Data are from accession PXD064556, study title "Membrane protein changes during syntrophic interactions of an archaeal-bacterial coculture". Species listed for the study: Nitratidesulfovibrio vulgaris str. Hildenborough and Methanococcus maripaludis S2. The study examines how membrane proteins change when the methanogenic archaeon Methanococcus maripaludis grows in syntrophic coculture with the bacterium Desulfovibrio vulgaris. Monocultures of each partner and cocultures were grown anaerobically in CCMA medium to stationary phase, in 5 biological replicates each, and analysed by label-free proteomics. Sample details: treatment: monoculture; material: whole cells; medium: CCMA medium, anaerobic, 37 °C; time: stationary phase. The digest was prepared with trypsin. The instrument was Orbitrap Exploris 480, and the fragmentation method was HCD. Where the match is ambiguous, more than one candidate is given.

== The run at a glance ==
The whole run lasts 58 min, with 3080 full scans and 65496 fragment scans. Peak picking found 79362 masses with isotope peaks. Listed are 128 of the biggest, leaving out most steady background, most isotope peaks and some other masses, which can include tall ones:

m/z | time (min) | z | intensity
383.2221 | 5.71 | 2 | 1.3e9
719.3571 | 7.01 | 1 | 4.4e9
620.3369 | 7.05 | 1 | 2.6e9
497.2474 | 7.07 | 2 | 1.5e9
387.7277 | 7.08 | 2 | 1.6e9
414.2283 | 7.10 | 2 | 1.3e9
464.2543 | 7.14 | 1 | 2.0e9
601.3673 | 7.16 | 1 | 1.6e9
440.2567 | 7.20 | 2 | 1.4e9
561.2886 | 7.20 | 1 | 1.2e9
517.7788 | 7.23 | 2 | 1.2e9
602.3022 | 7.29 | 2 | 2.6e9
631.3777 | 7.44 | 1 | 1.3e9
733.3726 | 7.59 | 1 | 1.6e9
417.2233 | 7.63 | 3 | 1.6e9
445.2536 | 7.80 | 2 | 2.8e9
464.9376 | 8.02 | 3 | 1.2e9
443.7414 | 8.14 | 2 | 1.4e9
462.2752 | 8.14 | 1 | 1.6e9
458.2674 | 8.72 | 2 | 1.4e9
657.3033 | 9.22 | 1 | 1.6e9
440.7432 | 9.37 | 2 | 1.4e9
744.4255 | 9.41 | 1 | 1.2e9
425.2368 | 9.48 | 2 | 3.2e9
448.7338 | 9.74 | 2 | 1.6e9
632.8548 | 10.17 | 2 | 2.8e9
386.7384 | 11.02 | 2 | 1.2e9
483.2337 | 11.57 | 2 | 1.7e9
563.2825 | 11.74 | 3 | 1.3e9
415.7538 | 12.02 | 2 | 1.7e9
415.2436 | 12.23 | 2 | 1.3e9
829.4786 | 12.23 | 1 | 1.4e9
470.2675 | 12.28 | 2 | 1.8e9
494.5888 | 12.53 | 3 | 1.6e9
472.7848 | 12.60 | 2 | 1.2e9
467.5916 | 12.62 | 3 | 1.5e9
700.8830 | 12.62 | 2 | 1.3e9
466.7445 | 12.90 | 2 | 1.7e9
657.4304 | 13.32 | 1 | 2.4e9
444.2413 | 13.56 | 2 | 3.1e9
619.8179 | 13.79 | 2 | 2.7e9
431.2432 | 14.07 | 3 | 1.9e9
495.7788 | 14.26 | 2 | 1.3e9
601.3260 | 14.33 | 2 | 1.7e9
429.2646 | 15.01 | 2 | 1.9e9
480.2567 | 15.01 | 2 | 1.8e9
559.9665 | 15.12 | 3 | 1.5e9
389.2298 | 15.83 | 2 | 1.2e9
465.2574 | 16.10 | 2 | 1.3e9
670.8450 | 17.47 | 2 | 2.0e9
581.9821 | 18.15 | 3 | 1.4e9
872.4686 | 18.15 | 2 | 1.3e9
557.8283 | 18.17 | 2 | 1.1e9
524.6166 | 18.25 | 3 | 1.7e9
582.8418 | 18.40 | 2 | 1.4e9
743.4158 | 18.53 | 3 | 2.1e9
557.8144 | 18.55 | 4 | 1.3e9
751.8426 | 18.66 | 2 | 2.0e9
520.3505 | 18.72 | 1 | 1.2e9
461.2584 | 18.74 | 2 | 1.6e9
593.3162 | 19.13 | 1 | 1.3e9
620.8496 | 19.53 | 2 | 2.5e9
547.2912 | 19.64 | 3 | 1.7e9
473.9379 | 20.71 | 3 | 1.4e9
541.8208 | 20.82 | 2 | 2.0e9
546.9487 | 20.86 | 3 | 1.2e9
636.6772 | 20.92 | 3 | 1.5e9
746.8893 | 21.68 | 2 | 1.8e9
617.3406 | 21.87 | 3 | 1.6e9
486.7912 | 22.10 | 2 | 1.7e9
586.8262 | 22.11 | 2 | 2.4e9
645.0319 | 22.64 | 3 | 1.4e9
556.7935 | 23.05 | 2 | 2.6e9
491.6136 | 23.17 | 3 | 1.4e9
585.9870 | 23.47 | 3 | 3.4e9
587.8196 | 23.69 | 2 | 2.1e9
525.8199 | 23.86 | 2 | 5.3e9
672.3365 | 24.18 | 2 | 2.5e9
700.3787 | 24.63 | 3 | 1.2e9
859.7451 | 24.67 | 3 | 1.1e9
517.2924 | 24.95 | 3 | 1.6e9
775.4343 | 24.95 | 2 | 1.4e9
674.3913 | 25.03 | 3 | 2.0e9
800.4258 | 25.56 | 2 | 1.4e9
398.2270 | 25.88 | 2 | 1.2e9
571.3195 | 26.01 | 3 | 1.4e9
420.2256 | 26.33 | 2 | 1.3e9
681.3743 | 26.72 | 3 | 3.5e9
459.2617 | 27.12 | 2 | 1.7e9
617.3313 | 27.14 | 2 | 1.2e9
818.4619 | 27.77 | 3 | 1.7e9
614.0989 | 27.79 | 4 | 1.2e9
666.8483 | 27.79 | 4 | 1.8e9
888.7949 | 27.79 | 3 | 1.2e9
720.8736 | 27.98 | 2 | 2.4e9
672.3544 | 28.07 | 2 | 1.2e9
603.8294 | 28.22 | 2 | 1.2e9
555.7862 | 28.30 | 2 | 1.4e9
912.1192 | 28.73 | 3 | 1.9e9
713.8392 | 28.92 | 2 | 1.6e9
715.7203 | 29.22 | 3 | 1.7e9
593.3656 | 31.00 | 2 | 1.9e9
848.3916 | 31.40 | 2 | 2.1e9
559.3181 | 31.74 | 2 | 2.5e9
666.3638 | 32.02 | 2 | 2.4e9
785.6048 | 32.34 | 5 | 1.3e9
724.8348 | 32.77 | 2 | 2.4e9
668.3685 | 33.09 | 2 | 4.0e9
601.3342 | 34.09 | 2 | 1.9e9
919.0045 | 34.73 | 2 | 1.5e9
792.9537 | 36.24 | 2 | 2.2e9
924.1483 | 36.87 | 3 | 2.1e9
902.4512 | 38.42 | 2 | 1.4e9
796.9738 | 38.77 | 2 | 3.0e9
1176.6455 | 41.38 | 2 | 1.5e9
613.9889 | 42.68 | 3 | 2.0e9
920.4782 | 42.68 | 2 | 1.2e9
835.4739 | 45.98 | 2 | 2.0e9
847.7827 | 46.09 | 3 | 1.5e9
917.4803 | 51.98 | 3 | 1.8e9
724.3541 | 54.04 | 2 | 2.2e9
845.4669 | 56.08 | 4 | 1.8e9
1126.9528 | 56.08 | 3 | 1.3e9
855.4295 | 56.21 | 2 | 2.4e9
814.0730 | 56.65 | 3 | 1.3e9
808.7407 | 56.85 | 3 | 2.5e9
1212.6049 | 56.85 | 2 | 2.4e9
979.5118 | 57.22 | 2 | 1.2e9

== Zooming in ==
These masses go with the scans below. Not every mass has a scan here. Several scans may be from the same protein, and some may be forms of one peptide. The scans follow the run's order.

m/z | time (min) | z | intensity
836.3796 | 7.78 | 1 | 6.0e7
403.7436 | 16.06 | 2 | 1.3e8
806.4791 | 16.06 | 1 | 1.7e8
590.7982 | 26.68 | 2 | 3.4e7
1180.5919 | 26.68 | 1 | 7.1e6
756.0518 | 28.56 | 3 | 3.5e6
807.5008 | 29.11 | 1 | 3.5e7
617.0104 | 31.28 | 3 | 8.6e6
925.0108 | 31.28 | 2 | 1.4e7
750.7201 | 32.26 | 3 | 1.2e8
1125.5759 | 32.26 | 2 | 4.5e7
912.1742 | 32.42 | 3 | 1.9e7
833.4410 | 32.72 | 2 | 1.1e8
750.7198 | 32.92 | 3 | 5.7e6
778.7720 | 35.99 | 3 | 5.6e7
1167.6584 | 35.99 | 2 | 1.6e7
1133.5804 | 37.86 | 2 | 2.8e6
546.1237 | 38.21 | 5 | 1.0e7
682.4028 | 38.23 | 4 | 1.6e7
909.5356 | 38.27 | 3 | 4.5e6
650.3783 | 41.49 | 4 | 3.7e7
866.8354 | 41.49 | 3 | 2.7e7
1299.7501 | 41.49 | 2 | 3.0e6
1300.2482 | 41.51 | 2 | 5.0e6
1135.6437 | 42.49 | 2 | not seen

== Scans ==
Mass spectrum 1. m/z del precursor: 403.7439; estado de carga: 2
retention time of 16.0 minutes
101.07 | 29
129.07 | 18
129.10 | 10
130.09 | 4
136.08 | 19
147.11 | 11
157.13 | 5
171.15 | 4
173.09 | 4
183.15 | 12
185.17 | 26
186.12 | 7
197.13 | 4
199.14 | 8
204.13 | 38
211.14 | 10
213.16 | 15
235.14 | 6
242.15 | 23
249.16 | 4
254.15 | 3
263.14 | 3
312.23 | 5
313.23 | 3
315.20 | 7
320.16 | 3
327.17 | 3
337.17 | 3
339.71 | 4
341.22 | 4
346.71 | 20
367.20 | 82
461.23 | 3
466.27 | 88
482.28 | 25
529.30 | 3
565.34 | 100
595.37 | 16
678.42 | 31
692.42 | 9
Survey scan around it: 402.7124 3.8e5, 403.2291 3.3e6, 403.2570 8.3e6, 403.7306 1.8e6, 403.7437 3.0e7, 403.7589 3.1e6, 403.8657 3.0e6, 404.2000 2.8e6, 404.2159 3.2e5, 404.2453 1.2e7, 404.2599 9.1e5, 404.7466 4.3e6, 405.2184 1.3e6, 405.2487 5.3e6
Best match: GAIVVYGK, 0.99
From: Tungsten-containing formylmethanofuran dehydrogenase 2 subunit C (fwdC, P0CW43)
Assigned peaks: y1+ = 147.11, y2+ = 204.13, y3+ = 367.20, y4+ = 466.27, y5+ = 565.34, y6+ = 678.42, y6++ = 339.71, b2+ = 129.07, b3+ = 242.15, b4+ = 341.22, y1-H2O+ = 129.10, y1-NH3+ = 130.09, y2-H2O+ = 186.12, a2+ = 101.07, internal-VV-CO = 171.15, internal-IV-CO = 185.17, internal-VV = 199.14, internal-IV = 213.16, internal-VY-CO = 235.14, internal-VY = 263.14, internal-IVV = 312.23, internal-VYG = 320.16, imm. Y = 136.08

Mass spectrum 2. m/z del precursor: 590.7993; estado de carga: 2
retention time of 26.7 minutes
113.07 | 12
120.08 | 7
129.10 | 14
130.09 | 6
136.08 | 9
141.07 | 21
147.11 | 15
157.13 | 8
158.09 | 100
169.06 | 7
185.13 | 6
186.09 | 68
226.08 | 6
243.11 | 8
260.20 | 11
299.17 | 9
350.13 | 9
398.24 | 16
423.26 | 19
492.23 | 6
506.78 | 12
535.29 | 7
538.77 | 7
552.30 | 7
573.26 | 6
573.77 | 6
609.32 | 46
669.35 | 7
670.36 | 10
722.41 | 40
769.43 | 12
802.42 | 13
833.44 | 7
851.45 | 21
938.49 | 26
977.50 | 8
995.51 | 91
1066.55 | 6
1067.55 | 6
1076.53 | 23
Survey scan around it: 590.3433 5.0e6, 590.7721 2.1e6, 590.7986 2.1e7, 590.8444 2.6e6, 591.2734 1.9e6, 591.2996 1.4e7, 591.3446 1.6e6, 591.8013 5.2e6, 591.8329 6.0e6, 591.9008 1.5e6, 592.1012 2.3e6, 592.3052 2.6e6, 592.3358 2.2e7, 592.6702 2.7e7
Best match: NAGSELGEYLK, 0.99
From: Tungsten-containing formylmethanofuran dehydrogenase 2 subunit C (fwdC, P0CW43)
Assigned peaks: y1+ = 147.11, y2+ = 260.20, y3+ = 423.26, y4+ = 552.30, y5+ = 609.32, y6+ = 722.41, y7+ = 851.45, y8+ = 938.49, y9+ = 995.51, y10+ = 1066.55, b2+ = 186.09, b3+ = 243.11, y1-H2O+ = 129.10, y1-NH3+ = 130.09, y7-H2O+ = 833.44, y9-H2O+ = 977.50, b2-NH3+ = 169.06, b3-NH3+ = 226.08, a2+ = 158.09, internal-GEY = 350.13, imm. Y = 136.08, y10+ iso1 = 1067.55

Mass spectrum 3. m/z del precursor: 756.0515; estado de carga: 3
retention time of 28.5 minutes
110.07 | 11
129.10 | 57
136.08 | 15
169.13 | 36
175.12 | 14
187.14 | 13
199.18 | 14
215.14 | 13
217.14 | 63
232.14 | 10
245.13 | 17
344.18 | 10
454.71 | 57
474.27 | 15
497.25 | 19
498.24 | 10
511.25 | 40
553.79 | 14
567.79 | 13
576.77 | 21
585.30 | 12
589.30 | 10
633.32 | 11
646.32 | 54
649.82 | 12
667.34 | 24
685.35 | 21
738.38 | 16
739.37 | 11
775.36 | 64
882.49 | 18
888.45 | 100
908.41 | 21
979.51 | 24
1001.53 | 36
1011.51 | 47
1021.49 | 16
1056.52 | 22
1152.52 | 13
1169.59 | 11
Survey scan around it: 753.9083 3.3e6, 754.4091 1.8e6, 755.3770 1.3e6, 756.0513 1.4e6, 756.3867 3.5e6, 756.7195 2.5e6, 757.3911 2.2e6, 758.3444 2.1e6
Best match: IMPGIHQNGGM(ox)IIIEGDIEGR, 0.75 or IMP(ox)GIHQNGGMIIIEGDIEGR, 0.15
From: Tungsten-containing formylmethanofuran dehydrogenase 2 subunit C (fwdC, P0CW43)
Assigned peaks (best match): y1+ = 175.12, y2+ = 232.14, y4+ = 474.27, y5+ = 589.30, y6+ = 646.32, y7+ = 775.36, y8+ = 888.45, y9+ = 1001.53, y19++ = 1011.51, b2+ = 245.13, b11+ = 1152.52, b11++ = 576.77, b12++ = 633.32, y19-CH4SO++ = 979.51, a2+ = 217.14, imm. H = 110.07

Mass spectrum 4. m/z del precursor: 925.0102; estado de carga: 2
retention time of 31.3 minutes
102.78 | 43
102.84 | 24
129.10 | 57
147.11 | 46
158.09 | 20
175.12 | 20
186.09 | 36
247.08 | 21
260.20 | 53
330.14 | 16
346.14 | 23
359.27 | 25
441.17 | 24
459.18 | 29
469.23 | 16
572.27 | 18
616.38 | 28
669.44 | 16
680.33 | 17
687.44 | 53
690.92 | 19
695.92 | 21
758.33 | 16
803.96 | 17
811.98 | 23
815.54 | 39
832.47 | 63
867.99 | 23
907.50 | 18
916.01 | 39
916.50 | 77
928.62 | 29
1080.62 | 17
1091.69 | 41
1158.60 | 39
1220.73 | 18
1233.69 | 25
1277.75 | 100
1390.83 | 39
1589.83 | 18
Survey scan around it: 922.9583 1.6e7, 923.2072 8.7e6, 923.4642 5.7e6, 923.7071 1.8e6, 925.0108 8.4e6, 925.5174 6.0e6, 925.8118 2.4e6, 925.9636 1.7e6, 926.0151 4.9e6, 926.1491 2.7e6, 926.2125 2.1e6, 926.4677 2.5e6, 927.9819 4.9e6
Compared with scan 2, the neutral mass is about 668.42 Da heavier. The peaks in common include that scan's b2+, y1+ and y2+. Shifted by that mass: scan 2's y3+ to 1091.69 (y10+ here), y4+ to 1220.73 (y11+ here), y5+ to 1277.75 (y12+ here), y6+ to 1390.83 (y13+ here).
Best match: NAGSELGEYLKGGTIVIK, 0.99
From: Tungsten-containing formylmethanofuran dehydrogenase 2 subunit C (fwdC, P0CW43)
Assigned peaks: y1+ = 147.11, y2+ = 260.20, y3+ = 359.27, y7+ = 687.44, y8+ = 815.54, y9+ = 928.62, y10+ = 1091.69, y11+ = 1220.73, y12+ = 1277.75, y13+ = 1390.83, y13++ = 695.92, y15++ = 803.96, y16++ = 832.47, y17++ = 867.99, b2+ = 186.09, b4+ = 330.14, b5+ = 459.18, b6+ = 572.27, b8+ = 758.33, b16+ = 1589.83, y1-H2O+ = 129.10, y7-H2O+ = 669.44, b5-H2O+ = 441.17, b14-H2O++ = 680.33, a2+ = 158.09, p-H2O++ = 916.01, p-NH3++ = 916.50

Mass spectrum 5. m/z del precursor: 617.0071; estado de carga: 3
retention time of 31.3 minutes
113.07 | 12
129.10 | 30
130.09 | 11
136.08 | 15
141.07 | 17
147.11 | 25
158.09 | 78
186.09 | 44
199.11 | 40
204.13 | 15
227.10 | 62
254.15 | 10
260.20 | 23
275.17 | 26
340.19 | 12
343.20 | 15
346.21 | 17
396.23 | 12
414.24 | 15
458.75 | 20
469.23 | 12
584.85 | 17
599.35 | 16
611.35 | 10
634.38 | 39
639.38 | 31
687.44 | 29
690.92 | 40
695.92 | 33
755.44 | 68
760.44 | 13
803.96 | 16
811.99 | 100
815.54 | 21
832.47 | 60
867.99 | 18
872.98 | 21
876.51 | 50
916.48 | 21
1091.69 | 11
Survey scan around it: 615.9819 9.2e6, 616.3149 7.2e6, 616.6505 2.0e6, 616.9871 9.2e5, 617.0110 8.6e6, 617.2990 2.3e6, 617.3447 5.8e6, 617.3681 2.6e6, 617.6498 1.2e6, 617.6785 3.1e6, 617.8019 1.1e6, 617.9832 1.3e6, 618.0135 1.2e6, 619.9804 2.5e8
Same neutral mass as scan 4, in a different charge state and at about the same time. Shared peaks include scan 4's y2+, y7+, y8+, y10+, y13++, y15++, y16++ and y17++.
Best match: NAGSELGEYLKGGTIVIK, 0.99
From: Tungsten-containing formylmethanofuran dehydrogenase 2 subunit C (fwdC, P0CW43)
Assigned peaks: y1+ = 147.11, y2+ = 260.20, y7+ = 687.44, y8+ = 815.54, y10+ = 1091.69, y12++ = 639.38, y13++ = 695.92, y14++ = 760.44, y15++ = 803.96, y16++ = 832.47, y17++ = 867.99, b2+ = 186.09, y1-H2O+ = 129.10, y1-NH3+ = 130.09, a2+ = 158.09, imm. Y = 136.08

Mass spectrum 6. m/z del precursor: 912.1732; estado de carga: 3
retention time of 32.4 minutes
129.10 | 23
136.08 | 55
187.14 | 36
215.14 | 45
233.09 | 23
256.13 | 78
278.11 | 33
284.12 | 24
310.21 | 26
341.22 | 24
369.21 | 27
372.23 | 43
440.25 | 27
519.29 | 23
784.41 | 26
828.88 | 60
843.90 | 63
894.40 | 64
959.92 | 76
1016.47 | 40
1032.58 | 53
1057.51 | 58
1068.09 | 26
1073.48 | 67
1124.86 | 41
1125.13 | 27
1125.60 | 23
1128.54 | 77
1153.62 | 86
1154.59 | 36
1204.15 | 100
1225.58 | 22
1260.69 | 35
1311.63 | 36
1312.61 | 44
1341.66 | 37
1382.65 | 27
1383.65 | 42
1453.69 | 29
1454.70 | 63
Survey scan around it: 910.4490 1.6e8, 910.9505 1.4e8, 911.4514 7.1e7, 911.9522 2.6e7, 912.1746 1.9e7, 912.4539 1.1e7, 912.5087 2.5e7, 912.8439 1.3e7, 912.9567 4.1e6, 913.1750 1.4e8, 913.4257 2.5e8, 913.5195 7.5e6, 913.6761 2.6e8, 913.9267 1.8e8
Best match: ITITGNAGSELGEYLKGGTIVIKGNTK, 0.60
From: Tungsten-containing formylmethanofuran dehydrogenase 2 subunit C (fwdC, P0CW43), if the peptide is right
Assigned peaks: y20++ = 1032.58, y21++ = 1068.09, y23++ = 1153.62, y24++ = 1204.15, y25++ = 1260.69, b2+ = 215.14, y1-H2O+ = 129.10, b3-H2O+ = 310.21, a2+ = 187.14, imm. Y = 136.08
Probable second peptide in the scan: YNPGETASNDVLQRGDTDMMINVASDAGAHFPQK (4+), giving b2+ = 278.11, y3+ = 372.23, y4+ = 519.29, y7+ = 784.41, y10+ = 1057.51, y11+ = 1128.54, y13+ = 1341.66

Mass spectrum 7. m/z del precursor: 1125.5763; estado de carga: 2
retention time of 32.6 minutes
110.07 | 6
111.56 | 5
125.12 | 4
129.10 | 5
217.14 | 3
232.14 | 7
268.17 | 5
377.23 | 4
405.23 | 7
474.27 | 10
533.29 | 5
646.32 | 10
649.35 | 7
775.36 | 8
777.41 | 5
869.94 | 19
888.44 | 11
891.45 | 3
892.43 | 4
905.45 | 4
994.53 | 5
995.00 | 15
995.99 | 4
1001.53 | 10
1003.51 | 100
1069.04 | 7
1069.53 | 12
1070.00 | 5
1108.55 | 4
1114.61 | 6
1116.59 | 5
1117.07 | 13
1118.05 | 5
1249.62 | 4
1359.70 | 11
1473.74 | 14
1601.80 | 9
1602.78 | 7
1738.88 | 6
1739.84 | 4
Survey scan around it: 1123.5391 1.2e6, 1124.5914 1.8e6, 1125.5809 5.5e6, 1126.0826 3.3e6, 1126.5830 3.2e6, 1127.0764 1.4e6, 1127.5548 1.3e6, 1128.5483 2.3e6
Best match: IMPGIHQNGGMIIIEGDIEGR, 0.99
From: Tungsten-containing formylmethanofuran dehydrogenase 2 subunit C (fwdC, P0CW43)
Assigned peaks: y2+ = 232.14, y4+ = 474.27, y6+ = 646.32, y7+ = 775.36, y8+ = 888.44, y9+ = 1001.53, y10+ = 1114.61, y13+ = 1359.70, y14+ = 1473.74, y15+ = 1601.80, y16+ = 1738.88, y16++ = 869.94, y19++ = 1003.51, y20++ = 1069.04, b6+ = 649.35, b7+ = 777.41, b8+ = 891.45, b12+ = 1249.62, y19-NH3++ = 995.00, a2+ = 217.14, p-NH3++ = 1117.07, internal-PGI = 268.17, internal-PGIH = 405.23, internal-PGIHQ = 533.29, imm. H = 110.07

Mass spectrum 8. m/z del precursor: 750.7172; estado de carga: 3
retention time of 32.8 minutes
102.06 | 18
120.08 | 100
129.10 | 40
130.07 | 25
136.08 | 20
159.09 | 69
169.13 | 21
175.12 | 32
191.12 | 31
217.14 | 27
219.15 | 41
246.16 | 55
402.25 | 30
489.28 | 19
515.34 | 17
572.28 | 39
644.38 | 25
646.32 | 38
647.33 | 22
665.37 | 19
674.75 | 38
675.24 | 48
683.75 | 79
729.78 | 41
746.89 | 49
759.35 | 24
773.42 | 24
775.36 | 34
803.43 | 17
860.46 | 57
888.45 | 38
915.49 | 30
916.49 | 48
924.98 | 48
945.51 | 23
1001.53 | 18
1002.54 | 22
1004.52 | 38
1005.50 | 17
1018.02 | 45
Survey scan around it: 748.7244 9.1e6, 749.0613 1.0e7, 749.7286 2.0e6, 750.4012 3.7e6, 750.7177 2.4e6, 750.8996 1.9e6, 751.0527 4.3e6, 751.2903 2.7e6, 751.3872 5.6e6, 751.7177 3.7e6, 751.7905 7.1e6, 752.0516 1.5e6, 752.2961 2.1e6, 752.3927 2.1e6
The same neutral mass as scan 7, in a different charge state and at about the same time. Recurring here: that scan's y6+, y7+, y8+ and y9+.
Best match: IMPGIHQNGGMIIIEGDIEGR, 0.90
From: Tungsten-containing formylmethanofuran dehydrogenase 2 subunit C (fwdC, P0CW43)
Assigned peaks: y1+ = 175.12, y6+ = 646.32, y7+ = 775.36, y8+ = 888.45, y9+ = 1001.53, b10+ = 1005.50, a2+ = 217.14, imm. E = 102.06, y9+ iso1 = 1002.54

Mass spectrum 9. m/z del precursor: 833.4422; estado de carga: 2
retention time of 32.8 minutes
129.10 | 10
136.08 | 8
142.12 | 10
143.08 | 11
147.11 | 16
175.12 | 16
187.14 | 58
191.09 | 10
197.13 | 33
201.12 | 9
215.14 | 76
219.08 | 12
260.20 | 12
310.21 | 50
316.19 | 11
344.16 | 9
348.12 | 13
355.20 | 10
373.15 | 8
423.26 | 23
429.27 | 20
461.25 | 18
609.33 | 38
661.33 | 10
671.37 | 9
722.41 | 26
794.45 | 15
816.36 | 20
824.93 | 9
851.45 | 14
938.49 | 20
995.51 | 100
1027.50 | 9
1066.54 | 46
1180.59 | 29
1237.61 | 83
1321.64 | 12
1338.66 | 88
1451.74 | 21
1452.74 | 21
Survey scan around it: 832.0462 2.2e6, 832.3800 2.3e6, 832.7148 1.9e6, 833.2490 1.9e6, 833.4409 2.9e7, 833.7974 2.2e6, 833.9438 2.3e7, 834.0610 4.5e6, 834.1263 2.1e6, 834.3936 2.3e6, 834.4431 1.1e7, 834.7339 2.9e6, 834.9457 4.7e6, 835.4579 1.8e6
Relative to scan 2, the neutral mass is about 485.29 Da heavier. Recurring here: that scan's y2+, y3+, y5+, y6+, y7+, y8+, y9+ and y10+. Shifted by that mass: scan 2's b2+ to 671.37 (b7+ here).
Best match: ITITGNAGSELGEYLK, 0.99
From: Tungsten-containing formylmethanofuran dehydrogenase 2 subunit C (fwdC, P0CW43)
Assigned peaks: y1+ = 147.11, y2+ = 260.20, y3+ = 423.26, y5+ = 609.33, y6+ = 722.41, y7+ = 851.45, y8+ = 938.49, y9+ = 995.51, y10+ = 1066.54, y11+ = 1180.59, y12+ = 1237.61, y13+ = 1338.66, y14+ = 1451.74, b2+ = 215.14, b4+ = 429.27, b7+ = 671.37, y1-H2O+ = 129.10, b2-H2O+ = 197.13, b3-H2O+ = 310.21, a2+ = 187.14, p-NH3++ = 824.93, internal-TIT = 316.19, internal-TGNA = 344.16, imm. Y = 136.08, y14+ iso1 = 1452.74

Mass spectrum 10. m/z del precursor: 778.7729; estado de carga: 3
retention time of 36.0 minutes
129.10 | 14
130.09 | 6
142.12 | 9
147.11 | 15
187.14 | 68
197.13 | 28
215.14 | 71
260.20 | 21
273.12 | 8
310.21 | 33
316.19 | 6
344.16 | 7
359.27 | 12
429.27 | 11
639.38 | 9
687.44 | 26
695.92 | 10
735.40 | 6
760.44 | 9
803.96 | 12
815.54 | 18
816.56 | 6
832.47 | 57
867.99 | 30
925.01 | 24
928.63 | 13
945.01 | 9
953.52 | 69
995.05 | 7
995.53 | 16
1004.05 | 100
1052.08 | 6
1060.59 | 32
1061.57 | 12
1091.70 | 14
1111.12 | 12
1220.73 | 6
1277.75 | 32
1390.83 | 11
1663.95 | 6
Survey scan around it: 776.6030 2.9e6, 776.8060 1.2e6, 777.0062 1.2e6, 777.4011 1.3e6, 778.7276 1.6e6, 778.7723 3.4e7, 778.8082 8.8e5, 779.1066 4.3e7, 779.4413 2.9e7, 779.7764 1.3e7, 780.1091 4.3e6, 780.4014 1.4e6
Relative to scan 4, this peptide measures about 485.29 Da heavier. The peaks in common include that scan's y9+, y11+, y12+, y13+, y13++, y15++, y16++ and y17++.
Best match: ITITGNAGSELGEYLKGGTIVIK, 0.99
From: Tungsten-containing formylmethanofuran dehydrogenase 2 subunit C (fwdC, P0CW43)
Assigned peaks: y1+ = 147.11, y2+ = 260.20, y3+ = 359.27, y7+ = 687.44, y8+ = 815.54, y9+ = 928.63, y11+ = 1220.73, y12+ = 1277.75, y12++ = 639.38, y13+ = 1390.83, y13++ = 695.92, y14++ = 760.44, y15++ = 803.96, y16++ = 832.47, y17++ = 867.99, y18++ = 925.01, y19++ = 953.52, y20++ = 1004.05, y21++ = 1060.59, y22++ = 1111.12, b2+ = 215.14, b4+ = 429.27, y1-H2O+ = 129.10, y1-NH3+ = 130.09, y19-NH3++ = 945.01, y20-NH3++ = 995.53, y21-NH3++ = 1052.08, b2-H2O+ = 197.13, b3-H2O+ = 310.21, a2+ = 187.14, internal-TGN = 273.12, internal-TGNA = 344.16

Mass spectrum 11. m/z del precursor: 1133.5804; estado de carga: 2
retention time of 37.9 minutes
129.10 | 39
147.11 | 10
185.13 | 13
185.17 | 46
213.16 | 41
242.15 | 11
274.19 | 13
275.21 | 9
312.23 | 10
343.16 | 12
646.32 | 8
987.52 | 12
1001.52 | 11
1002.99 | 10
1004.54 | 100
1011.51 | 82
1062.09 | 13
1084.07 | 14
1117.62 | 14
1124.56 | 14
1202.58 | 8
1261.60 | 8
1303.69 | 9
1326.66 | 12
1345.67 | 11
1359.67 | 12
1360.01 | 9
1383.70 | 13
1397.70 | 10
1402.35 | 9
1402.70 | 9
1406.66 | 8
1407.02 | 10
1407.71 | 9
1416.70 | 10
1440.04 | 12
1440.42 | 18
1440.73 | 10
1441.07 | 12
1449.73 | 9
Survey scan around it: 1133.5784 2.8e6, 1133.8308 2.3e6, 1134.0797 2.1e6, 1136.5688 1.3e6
Relative to scan 7, the neutral mass is about 16.01 Da heavier. Shared peaks include that scan's y6+ and y9+. Moved by the same mass, divided by the ion's charge: scan 7's y19++ to 1011.51.
Best match: IMPGIHQNGGM(ox)IIIEGDIEGR, 0.60 or SELNGQEGFWIPPYTTANIK selected as M+1, 0.10
From: Tungsten-containing formylmethanofuran dehydrogenase 2 subunit C (fwdC, P0CW43), if the peptide is right
Assigned peaks (best match): y6+ = 646.32, y9+ = 1001.52, y19++ = 1011.51, y19-NH3++ = 1002.99, p-H2O++ = 1124.56

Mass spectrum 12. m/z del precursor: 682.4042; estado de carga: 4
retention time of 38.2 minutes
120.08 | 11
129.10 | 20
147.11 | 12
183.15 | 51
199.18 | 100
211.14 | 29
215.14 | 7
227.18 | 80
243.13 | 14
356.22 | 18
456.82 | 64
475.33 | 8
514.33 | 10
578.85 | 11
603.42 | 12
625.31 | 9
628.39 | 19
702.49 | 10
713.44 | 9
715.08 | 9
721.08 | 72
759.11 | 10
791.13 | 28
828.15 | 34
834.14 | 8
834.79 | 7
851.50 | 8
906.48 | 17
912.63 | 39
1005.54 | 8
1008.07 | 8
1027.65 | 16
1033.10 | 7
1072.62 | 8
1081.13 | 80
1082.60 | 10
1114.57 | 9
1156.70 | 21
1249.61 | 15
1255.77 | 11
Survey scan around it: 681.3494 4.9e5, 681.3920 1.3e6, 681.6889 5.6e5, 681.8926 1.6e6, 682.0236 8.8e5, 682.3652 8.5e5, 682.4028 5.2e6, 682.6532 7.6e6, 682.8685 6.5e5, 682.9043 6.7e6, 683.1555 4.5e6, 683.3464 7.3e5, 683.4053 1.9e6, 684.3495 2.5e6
Best match: ILEPLPSFKFEGIVEDPLVKLSKK, 0.99
From: Tungsten-containing formylmethanofuran dehydrogenase 2 subunit C (fwdC, P0CW43)
Assigned peaks: y1+ = 147.11, y4+ = 475.33, y5+ = 603.42, y6+ = 702.49, y8+ = 912.63, y8++ = 456.82, y9+ = 1027.65, y9++ = 514.33, y10+ = 1156.70, y10++ = 578.85, y11+ = 1255.77, y11++ = 628.39, y13++ = 713.44, y15++ = 851.50, y19++ = 1081.13, y19+++ = 721.08, y21+++ = 791.13, y22+++ = 834.14, b2+ = 227.18, b3+ = 356.22, y1-H2O+ = 129.10, a2+ = 199.18, internal-PL-CO = 183.15, internal-PL = 211.14, internal-LE-CO = 215.14, internal-LE = 243.13, imm. F = 120.08

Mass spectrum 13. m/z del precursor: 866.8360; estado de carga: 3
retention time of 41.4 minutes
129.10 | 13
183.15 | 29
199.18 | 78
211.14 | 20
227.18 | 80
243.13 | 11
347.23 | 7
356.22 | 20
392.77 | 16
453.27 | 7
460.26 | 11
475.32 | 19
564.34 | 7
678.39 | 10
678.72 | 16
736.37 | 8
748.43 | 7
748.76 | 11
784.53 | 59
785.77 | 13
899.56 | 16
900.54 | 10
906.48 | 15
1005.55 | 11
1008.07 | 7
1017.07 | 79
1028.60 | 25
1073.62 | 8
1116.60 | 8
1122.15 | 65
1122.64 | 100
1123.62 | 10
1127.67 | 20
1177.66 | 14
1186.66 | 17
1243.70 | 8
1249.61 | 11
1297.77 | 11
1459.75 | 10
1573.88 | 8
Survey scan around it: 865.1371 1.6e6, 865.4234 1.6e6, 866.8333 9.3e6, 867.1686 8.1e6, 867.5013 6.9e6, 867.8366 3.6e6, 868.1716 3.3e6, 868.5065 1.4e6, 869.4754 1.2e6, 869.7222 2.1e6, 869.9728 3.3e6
Relative to scan 12, this peptide measures about 128.10 Da lighter. The peaks in common include scan 12's b2+ and b3+. Shifted by that mass, divided by the ion's charge: that scan's y4+ to 347.23 (y3+ here), y5+ to 475.32 (y4+ here), y8+ to 784.53 (y7+ here), y8++ to 392.77 (y7++ here), y9+ to 899.56 (y8+ here).
Best match: ILEPLPSFKFEGIVEDPLVKLSK, 0.99
From: Tungsten-containing formylmethanofuran dehydrogenase 2 subunit C (fwdC, P0CW43)
Assigned peaks: y3+ = 347.23, y4+ = 475.32, y7+ = 784.53, y7++ = 392.77, y8+ = 899.56, y9+ = 1028.60, y10+ = 1127.67, y10++ = 564.34, y12+ = 1297.77, y14+ = 1573.88, y18++ = 1017.07, y19++ = 1073.62, y20++ = 1122.15, y20+++ = 748.43, y21++ = 1186.66, b2+ = 227.18, b3+ = 356.22, b4+ = 453.27, y1-H2O+ = 129.10, y18-H2O++ = 1008.07, y21-H2O++ = 1177.66, a2+ = 199.18, internal-PL-CO = 183.15, internal-PL = 211.14, internal-LE = 243.13, internal-PSFK = 460.26, internal-PSFKFE = 736.37, y20+++ iso1 = 748.76, y20++ iso1 = 1122.64

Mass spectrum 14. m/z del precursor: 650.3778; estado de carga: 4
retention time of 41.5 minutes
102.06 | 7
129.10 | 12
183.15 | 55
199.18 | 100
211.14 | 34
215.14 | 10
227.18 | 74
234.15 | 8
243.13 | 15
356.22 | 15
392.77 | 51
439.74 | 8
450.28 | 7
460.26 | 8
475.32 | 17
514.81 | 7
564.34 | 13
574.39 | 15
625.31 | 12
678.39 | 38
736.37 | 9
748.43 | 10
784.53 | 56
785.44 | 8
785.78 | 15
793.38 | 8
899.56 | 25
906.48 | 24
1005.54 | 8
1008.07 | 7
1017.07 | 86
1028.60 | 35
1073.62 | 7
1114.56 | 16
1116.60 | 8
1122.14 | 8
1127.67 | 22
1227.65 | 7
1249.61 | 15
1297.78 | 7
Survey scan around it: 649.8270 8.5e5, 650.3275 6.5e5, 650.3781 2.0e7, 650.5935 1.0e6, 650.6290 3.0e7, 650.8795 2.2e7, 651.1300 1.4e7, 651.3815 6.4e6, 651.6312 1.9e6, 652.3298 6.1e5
Same neutral mass as scan 13, at another charge and at about the same time. Recurring here: that scan's y9+, y10+, y10++, y12+, y18++, y19++, y20++ and y20+++.
Best match: ILEPLPSFKFEGIVEDPLVKLSK, 0.99
From: Tungsten-containing formylmethanofuran dehydrogenase 2 subunit C (fwdC, P0CW43)
Assigned peaks: y2+ = 234.15, y4+ = 475.32, y5+ = 574.39, y7+ = 784.53, y7++ = 392.77, y8+ = 899.56, y8++ = 450.28, y9+ = 1028.60, y9++ = 514.81, y10+ = 1127.67, y10++ = 564.34, y12+ = 1297.78, y18++ = 1017.07, y18+++ = 678.39, y19++ = 1073.62, y20++ = 1122.14, y20+++ = 748.43, b2+ = 227.18, b3+ = 356.22, y1-H2O+ = 129.10, y18-H2O++ = 1008.07, a2+ = 199.18, internal-PL-CO = 183.15, internal-PL = 211.14, internal-LE-CO = 215.14, internal-LE = 243.13, internal-PSFK = 460.26, internal-PSFKFE = 736.37, imm. E = 102.06

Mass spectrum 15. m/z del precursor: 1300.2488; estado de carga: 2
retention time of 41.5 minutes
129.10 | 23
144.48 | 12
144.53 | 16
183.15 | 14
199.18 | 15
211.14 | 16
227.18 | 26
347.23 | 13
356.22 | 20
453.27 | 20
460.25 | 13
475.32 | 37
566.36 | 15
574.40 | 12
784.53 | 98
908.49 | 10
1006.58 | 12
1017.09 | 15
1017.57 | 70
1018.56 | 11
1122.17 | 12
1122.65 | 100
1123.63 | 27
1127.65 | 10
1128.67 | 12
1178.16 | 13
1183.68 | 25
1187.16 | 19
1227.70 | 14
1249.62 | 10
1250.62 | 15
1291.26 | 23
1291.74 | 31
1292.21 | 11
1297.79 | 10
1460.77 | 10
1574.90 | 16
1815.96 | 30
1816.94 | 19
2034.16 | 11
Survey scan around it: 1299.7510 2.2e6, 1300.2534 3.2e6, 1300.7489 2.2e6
Best match: ILEPLPSFKFEGIVEDPLVKLSK selected as M+1, 0.90
From: Tungsten-containing formylmethanofuran dehydrogenase 2 subunit C (fwdC, P0CW43)
Assigned peaks: y3+ = 347.23, y4+ = 475.32, y5+ = 574.40, y7+ = 784.53, y10+ = 1127.65, y12+ = 1297.79, b2+ = 227.18, b3+ = 356.22, b4+ = 453.27, b5+ = 566.36, y1-H2O+ = 129.10, y21-NH3++ = 1178.16, a2+ = 199.18, internal-PSFK = 460.25

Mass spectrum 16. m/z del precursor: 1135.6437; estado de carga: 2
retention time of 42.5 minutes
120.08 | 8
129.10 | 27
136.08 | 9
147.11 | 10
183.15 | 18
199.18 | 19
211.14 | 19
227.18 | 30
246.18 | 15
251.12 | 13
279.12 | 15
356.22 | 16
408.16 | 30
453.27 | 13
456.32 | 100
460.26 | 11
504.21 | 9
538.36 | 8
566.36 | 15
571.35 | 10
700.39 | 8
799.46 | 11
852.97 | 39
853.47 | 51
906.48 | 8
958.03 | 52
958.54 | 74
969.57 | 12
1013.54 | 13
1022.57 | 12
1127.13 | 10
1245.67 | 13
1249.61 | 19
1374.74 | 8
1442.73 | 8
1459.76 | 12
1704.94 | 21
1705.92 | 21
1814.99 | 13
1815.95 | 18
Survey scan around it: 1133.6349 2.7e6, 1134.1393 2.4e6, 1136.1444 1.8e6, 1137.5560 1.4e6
Compared with scan 14, this peptide measures about 328.21 Da lighter. Shared peaks include that scan's b2+ and b3+. Moved by the same mass: scan 14's y4+ to 147.11 (y1+ here), y5+ to 246.18 (y2+ here), y7+ to 456.32 (y4+ here), y8+ to 571.35 (y5+ here), y9+ to 700.39 (y6+ here).
Best match: ILEPLPSFKFEGIVEDPLVK, 0.99
From: Tungsten-containing formylmethanofuran dehydrogenase 2 subunit C (fwdC, P0CW43)
Assigned peaks: y1+ = 147.11, y2+ = 246.18, y4+ = 456.32, y5+ = 571.35, y6+ = 700.39, y7+ = 799.46, y9+ = 969.57, y11+ = 1245.67, y15+ = 1704.94, y15++ = 852.97, y17++ = 958.03, b2+ = 227.18, b3+ = 356.22, b4+ = 453.27, b5+ = 566.36, y1-H2O+ = 129.10, y18-H2O++ = 1013.54, a2+ = 199.18, a5+ = 538.36, p-NH3++ = 1127.13, internal-PL-CO = 183.15, internal-PL = 211.14, internal-PSFK = 460.26, imm. F = 120.08, y15++ iso1 = 853.47, y17++ iso1 = 958.54

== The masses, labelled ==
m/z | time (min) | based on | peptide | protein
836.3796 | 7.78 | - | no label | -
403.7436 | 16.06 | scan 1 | GAIVVYGK | fwdC
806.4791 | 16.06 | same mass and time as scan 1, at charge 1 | GAIVVYGK | fwdC
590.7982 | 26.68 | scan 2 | NAGSELGEYLK | fwdC
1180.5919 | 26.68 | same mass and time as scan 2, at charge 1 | NAGSELGEYLK | fwdC
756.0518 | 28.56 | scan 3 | IMPGIHQNGGM(ox)IIIEGDIEGR (site uncertain) | fwdC
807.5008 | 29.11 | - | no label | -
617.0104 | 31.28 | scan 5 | NAGSELGEYLKGGTIVIK | fwdC
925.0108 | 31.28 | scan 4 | NAGSELGEYLKGGTIVIK | fwdC
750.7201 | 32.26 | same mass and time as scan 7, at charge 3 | IMPGIHQNGGMIIIEGDIEGR | fwdC
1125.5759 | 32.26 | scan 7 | IMPGIHQNGGMIIIEGDIEGR | fwdC
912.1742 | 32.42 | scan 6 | ITITGNAGSELGEYLKGGTIVIKGNTK (uncertain) | fwdC, if the peptide is right
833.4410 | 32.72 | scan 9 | ITITGNAGSELGEYLK | fwdC
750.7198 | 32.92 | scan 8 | IMPGIHQNGGMIIIEGDIEGR | fwdC
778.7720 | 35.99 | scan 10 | ITITGNAGSELGEYLKGGTIVIK | fwdC
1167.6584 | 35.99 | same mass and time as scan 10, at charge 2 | ITITGNAGSELGEYLKGGTIVIK | fwdC
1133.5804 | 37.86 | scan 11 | IMPGIHQNGGM(ox)IIIEGDIEGR (uncertain) | fwdC, if the peptide is right
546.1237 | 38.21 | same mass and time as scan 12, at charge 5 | ILEPLPSFKFEGIVEDPLVKLSKK | fwdC
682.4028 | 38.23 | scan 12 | ILEPLPSFKFEGIVEDPLVKLSKK | fwdC
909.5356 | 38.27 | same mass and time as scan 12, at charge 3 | ILEPLPSFKFEGIVEDPLVKLSKK | fwdC
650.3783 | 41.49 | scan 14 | ILEPLPSFKFEGIVEDPLVKLSK | fwdC
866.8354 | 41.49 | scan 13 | ILEPLPSFKFEGIVEDPLVKLSK | fwdC
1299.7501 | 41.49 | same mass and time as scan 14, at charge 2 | ILEPLPSFKFEGIVEDPLVKLSK | fwdC
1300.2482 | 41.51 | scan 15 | ILEPLPSFKFEGIVEDPLVKLSK selected as M+1 | fwdC
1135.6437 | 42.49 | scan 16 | ILEPLPSFKFEGIVEDPLVK | fwdC

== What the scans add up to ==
- Scans 1, 2, 3, 4, 5, 7, 8, 9, 10, 12, 13, 14, 15 and 16: 9 peptides of Tungsten-containing formylmethanofuran dehydrogenase 2 subunit C (fwdC, P0CW43). These scans cover residues 149-171, 176-196 and 204-235 of its 272 residues. Scans 6 and 11 may belong here too.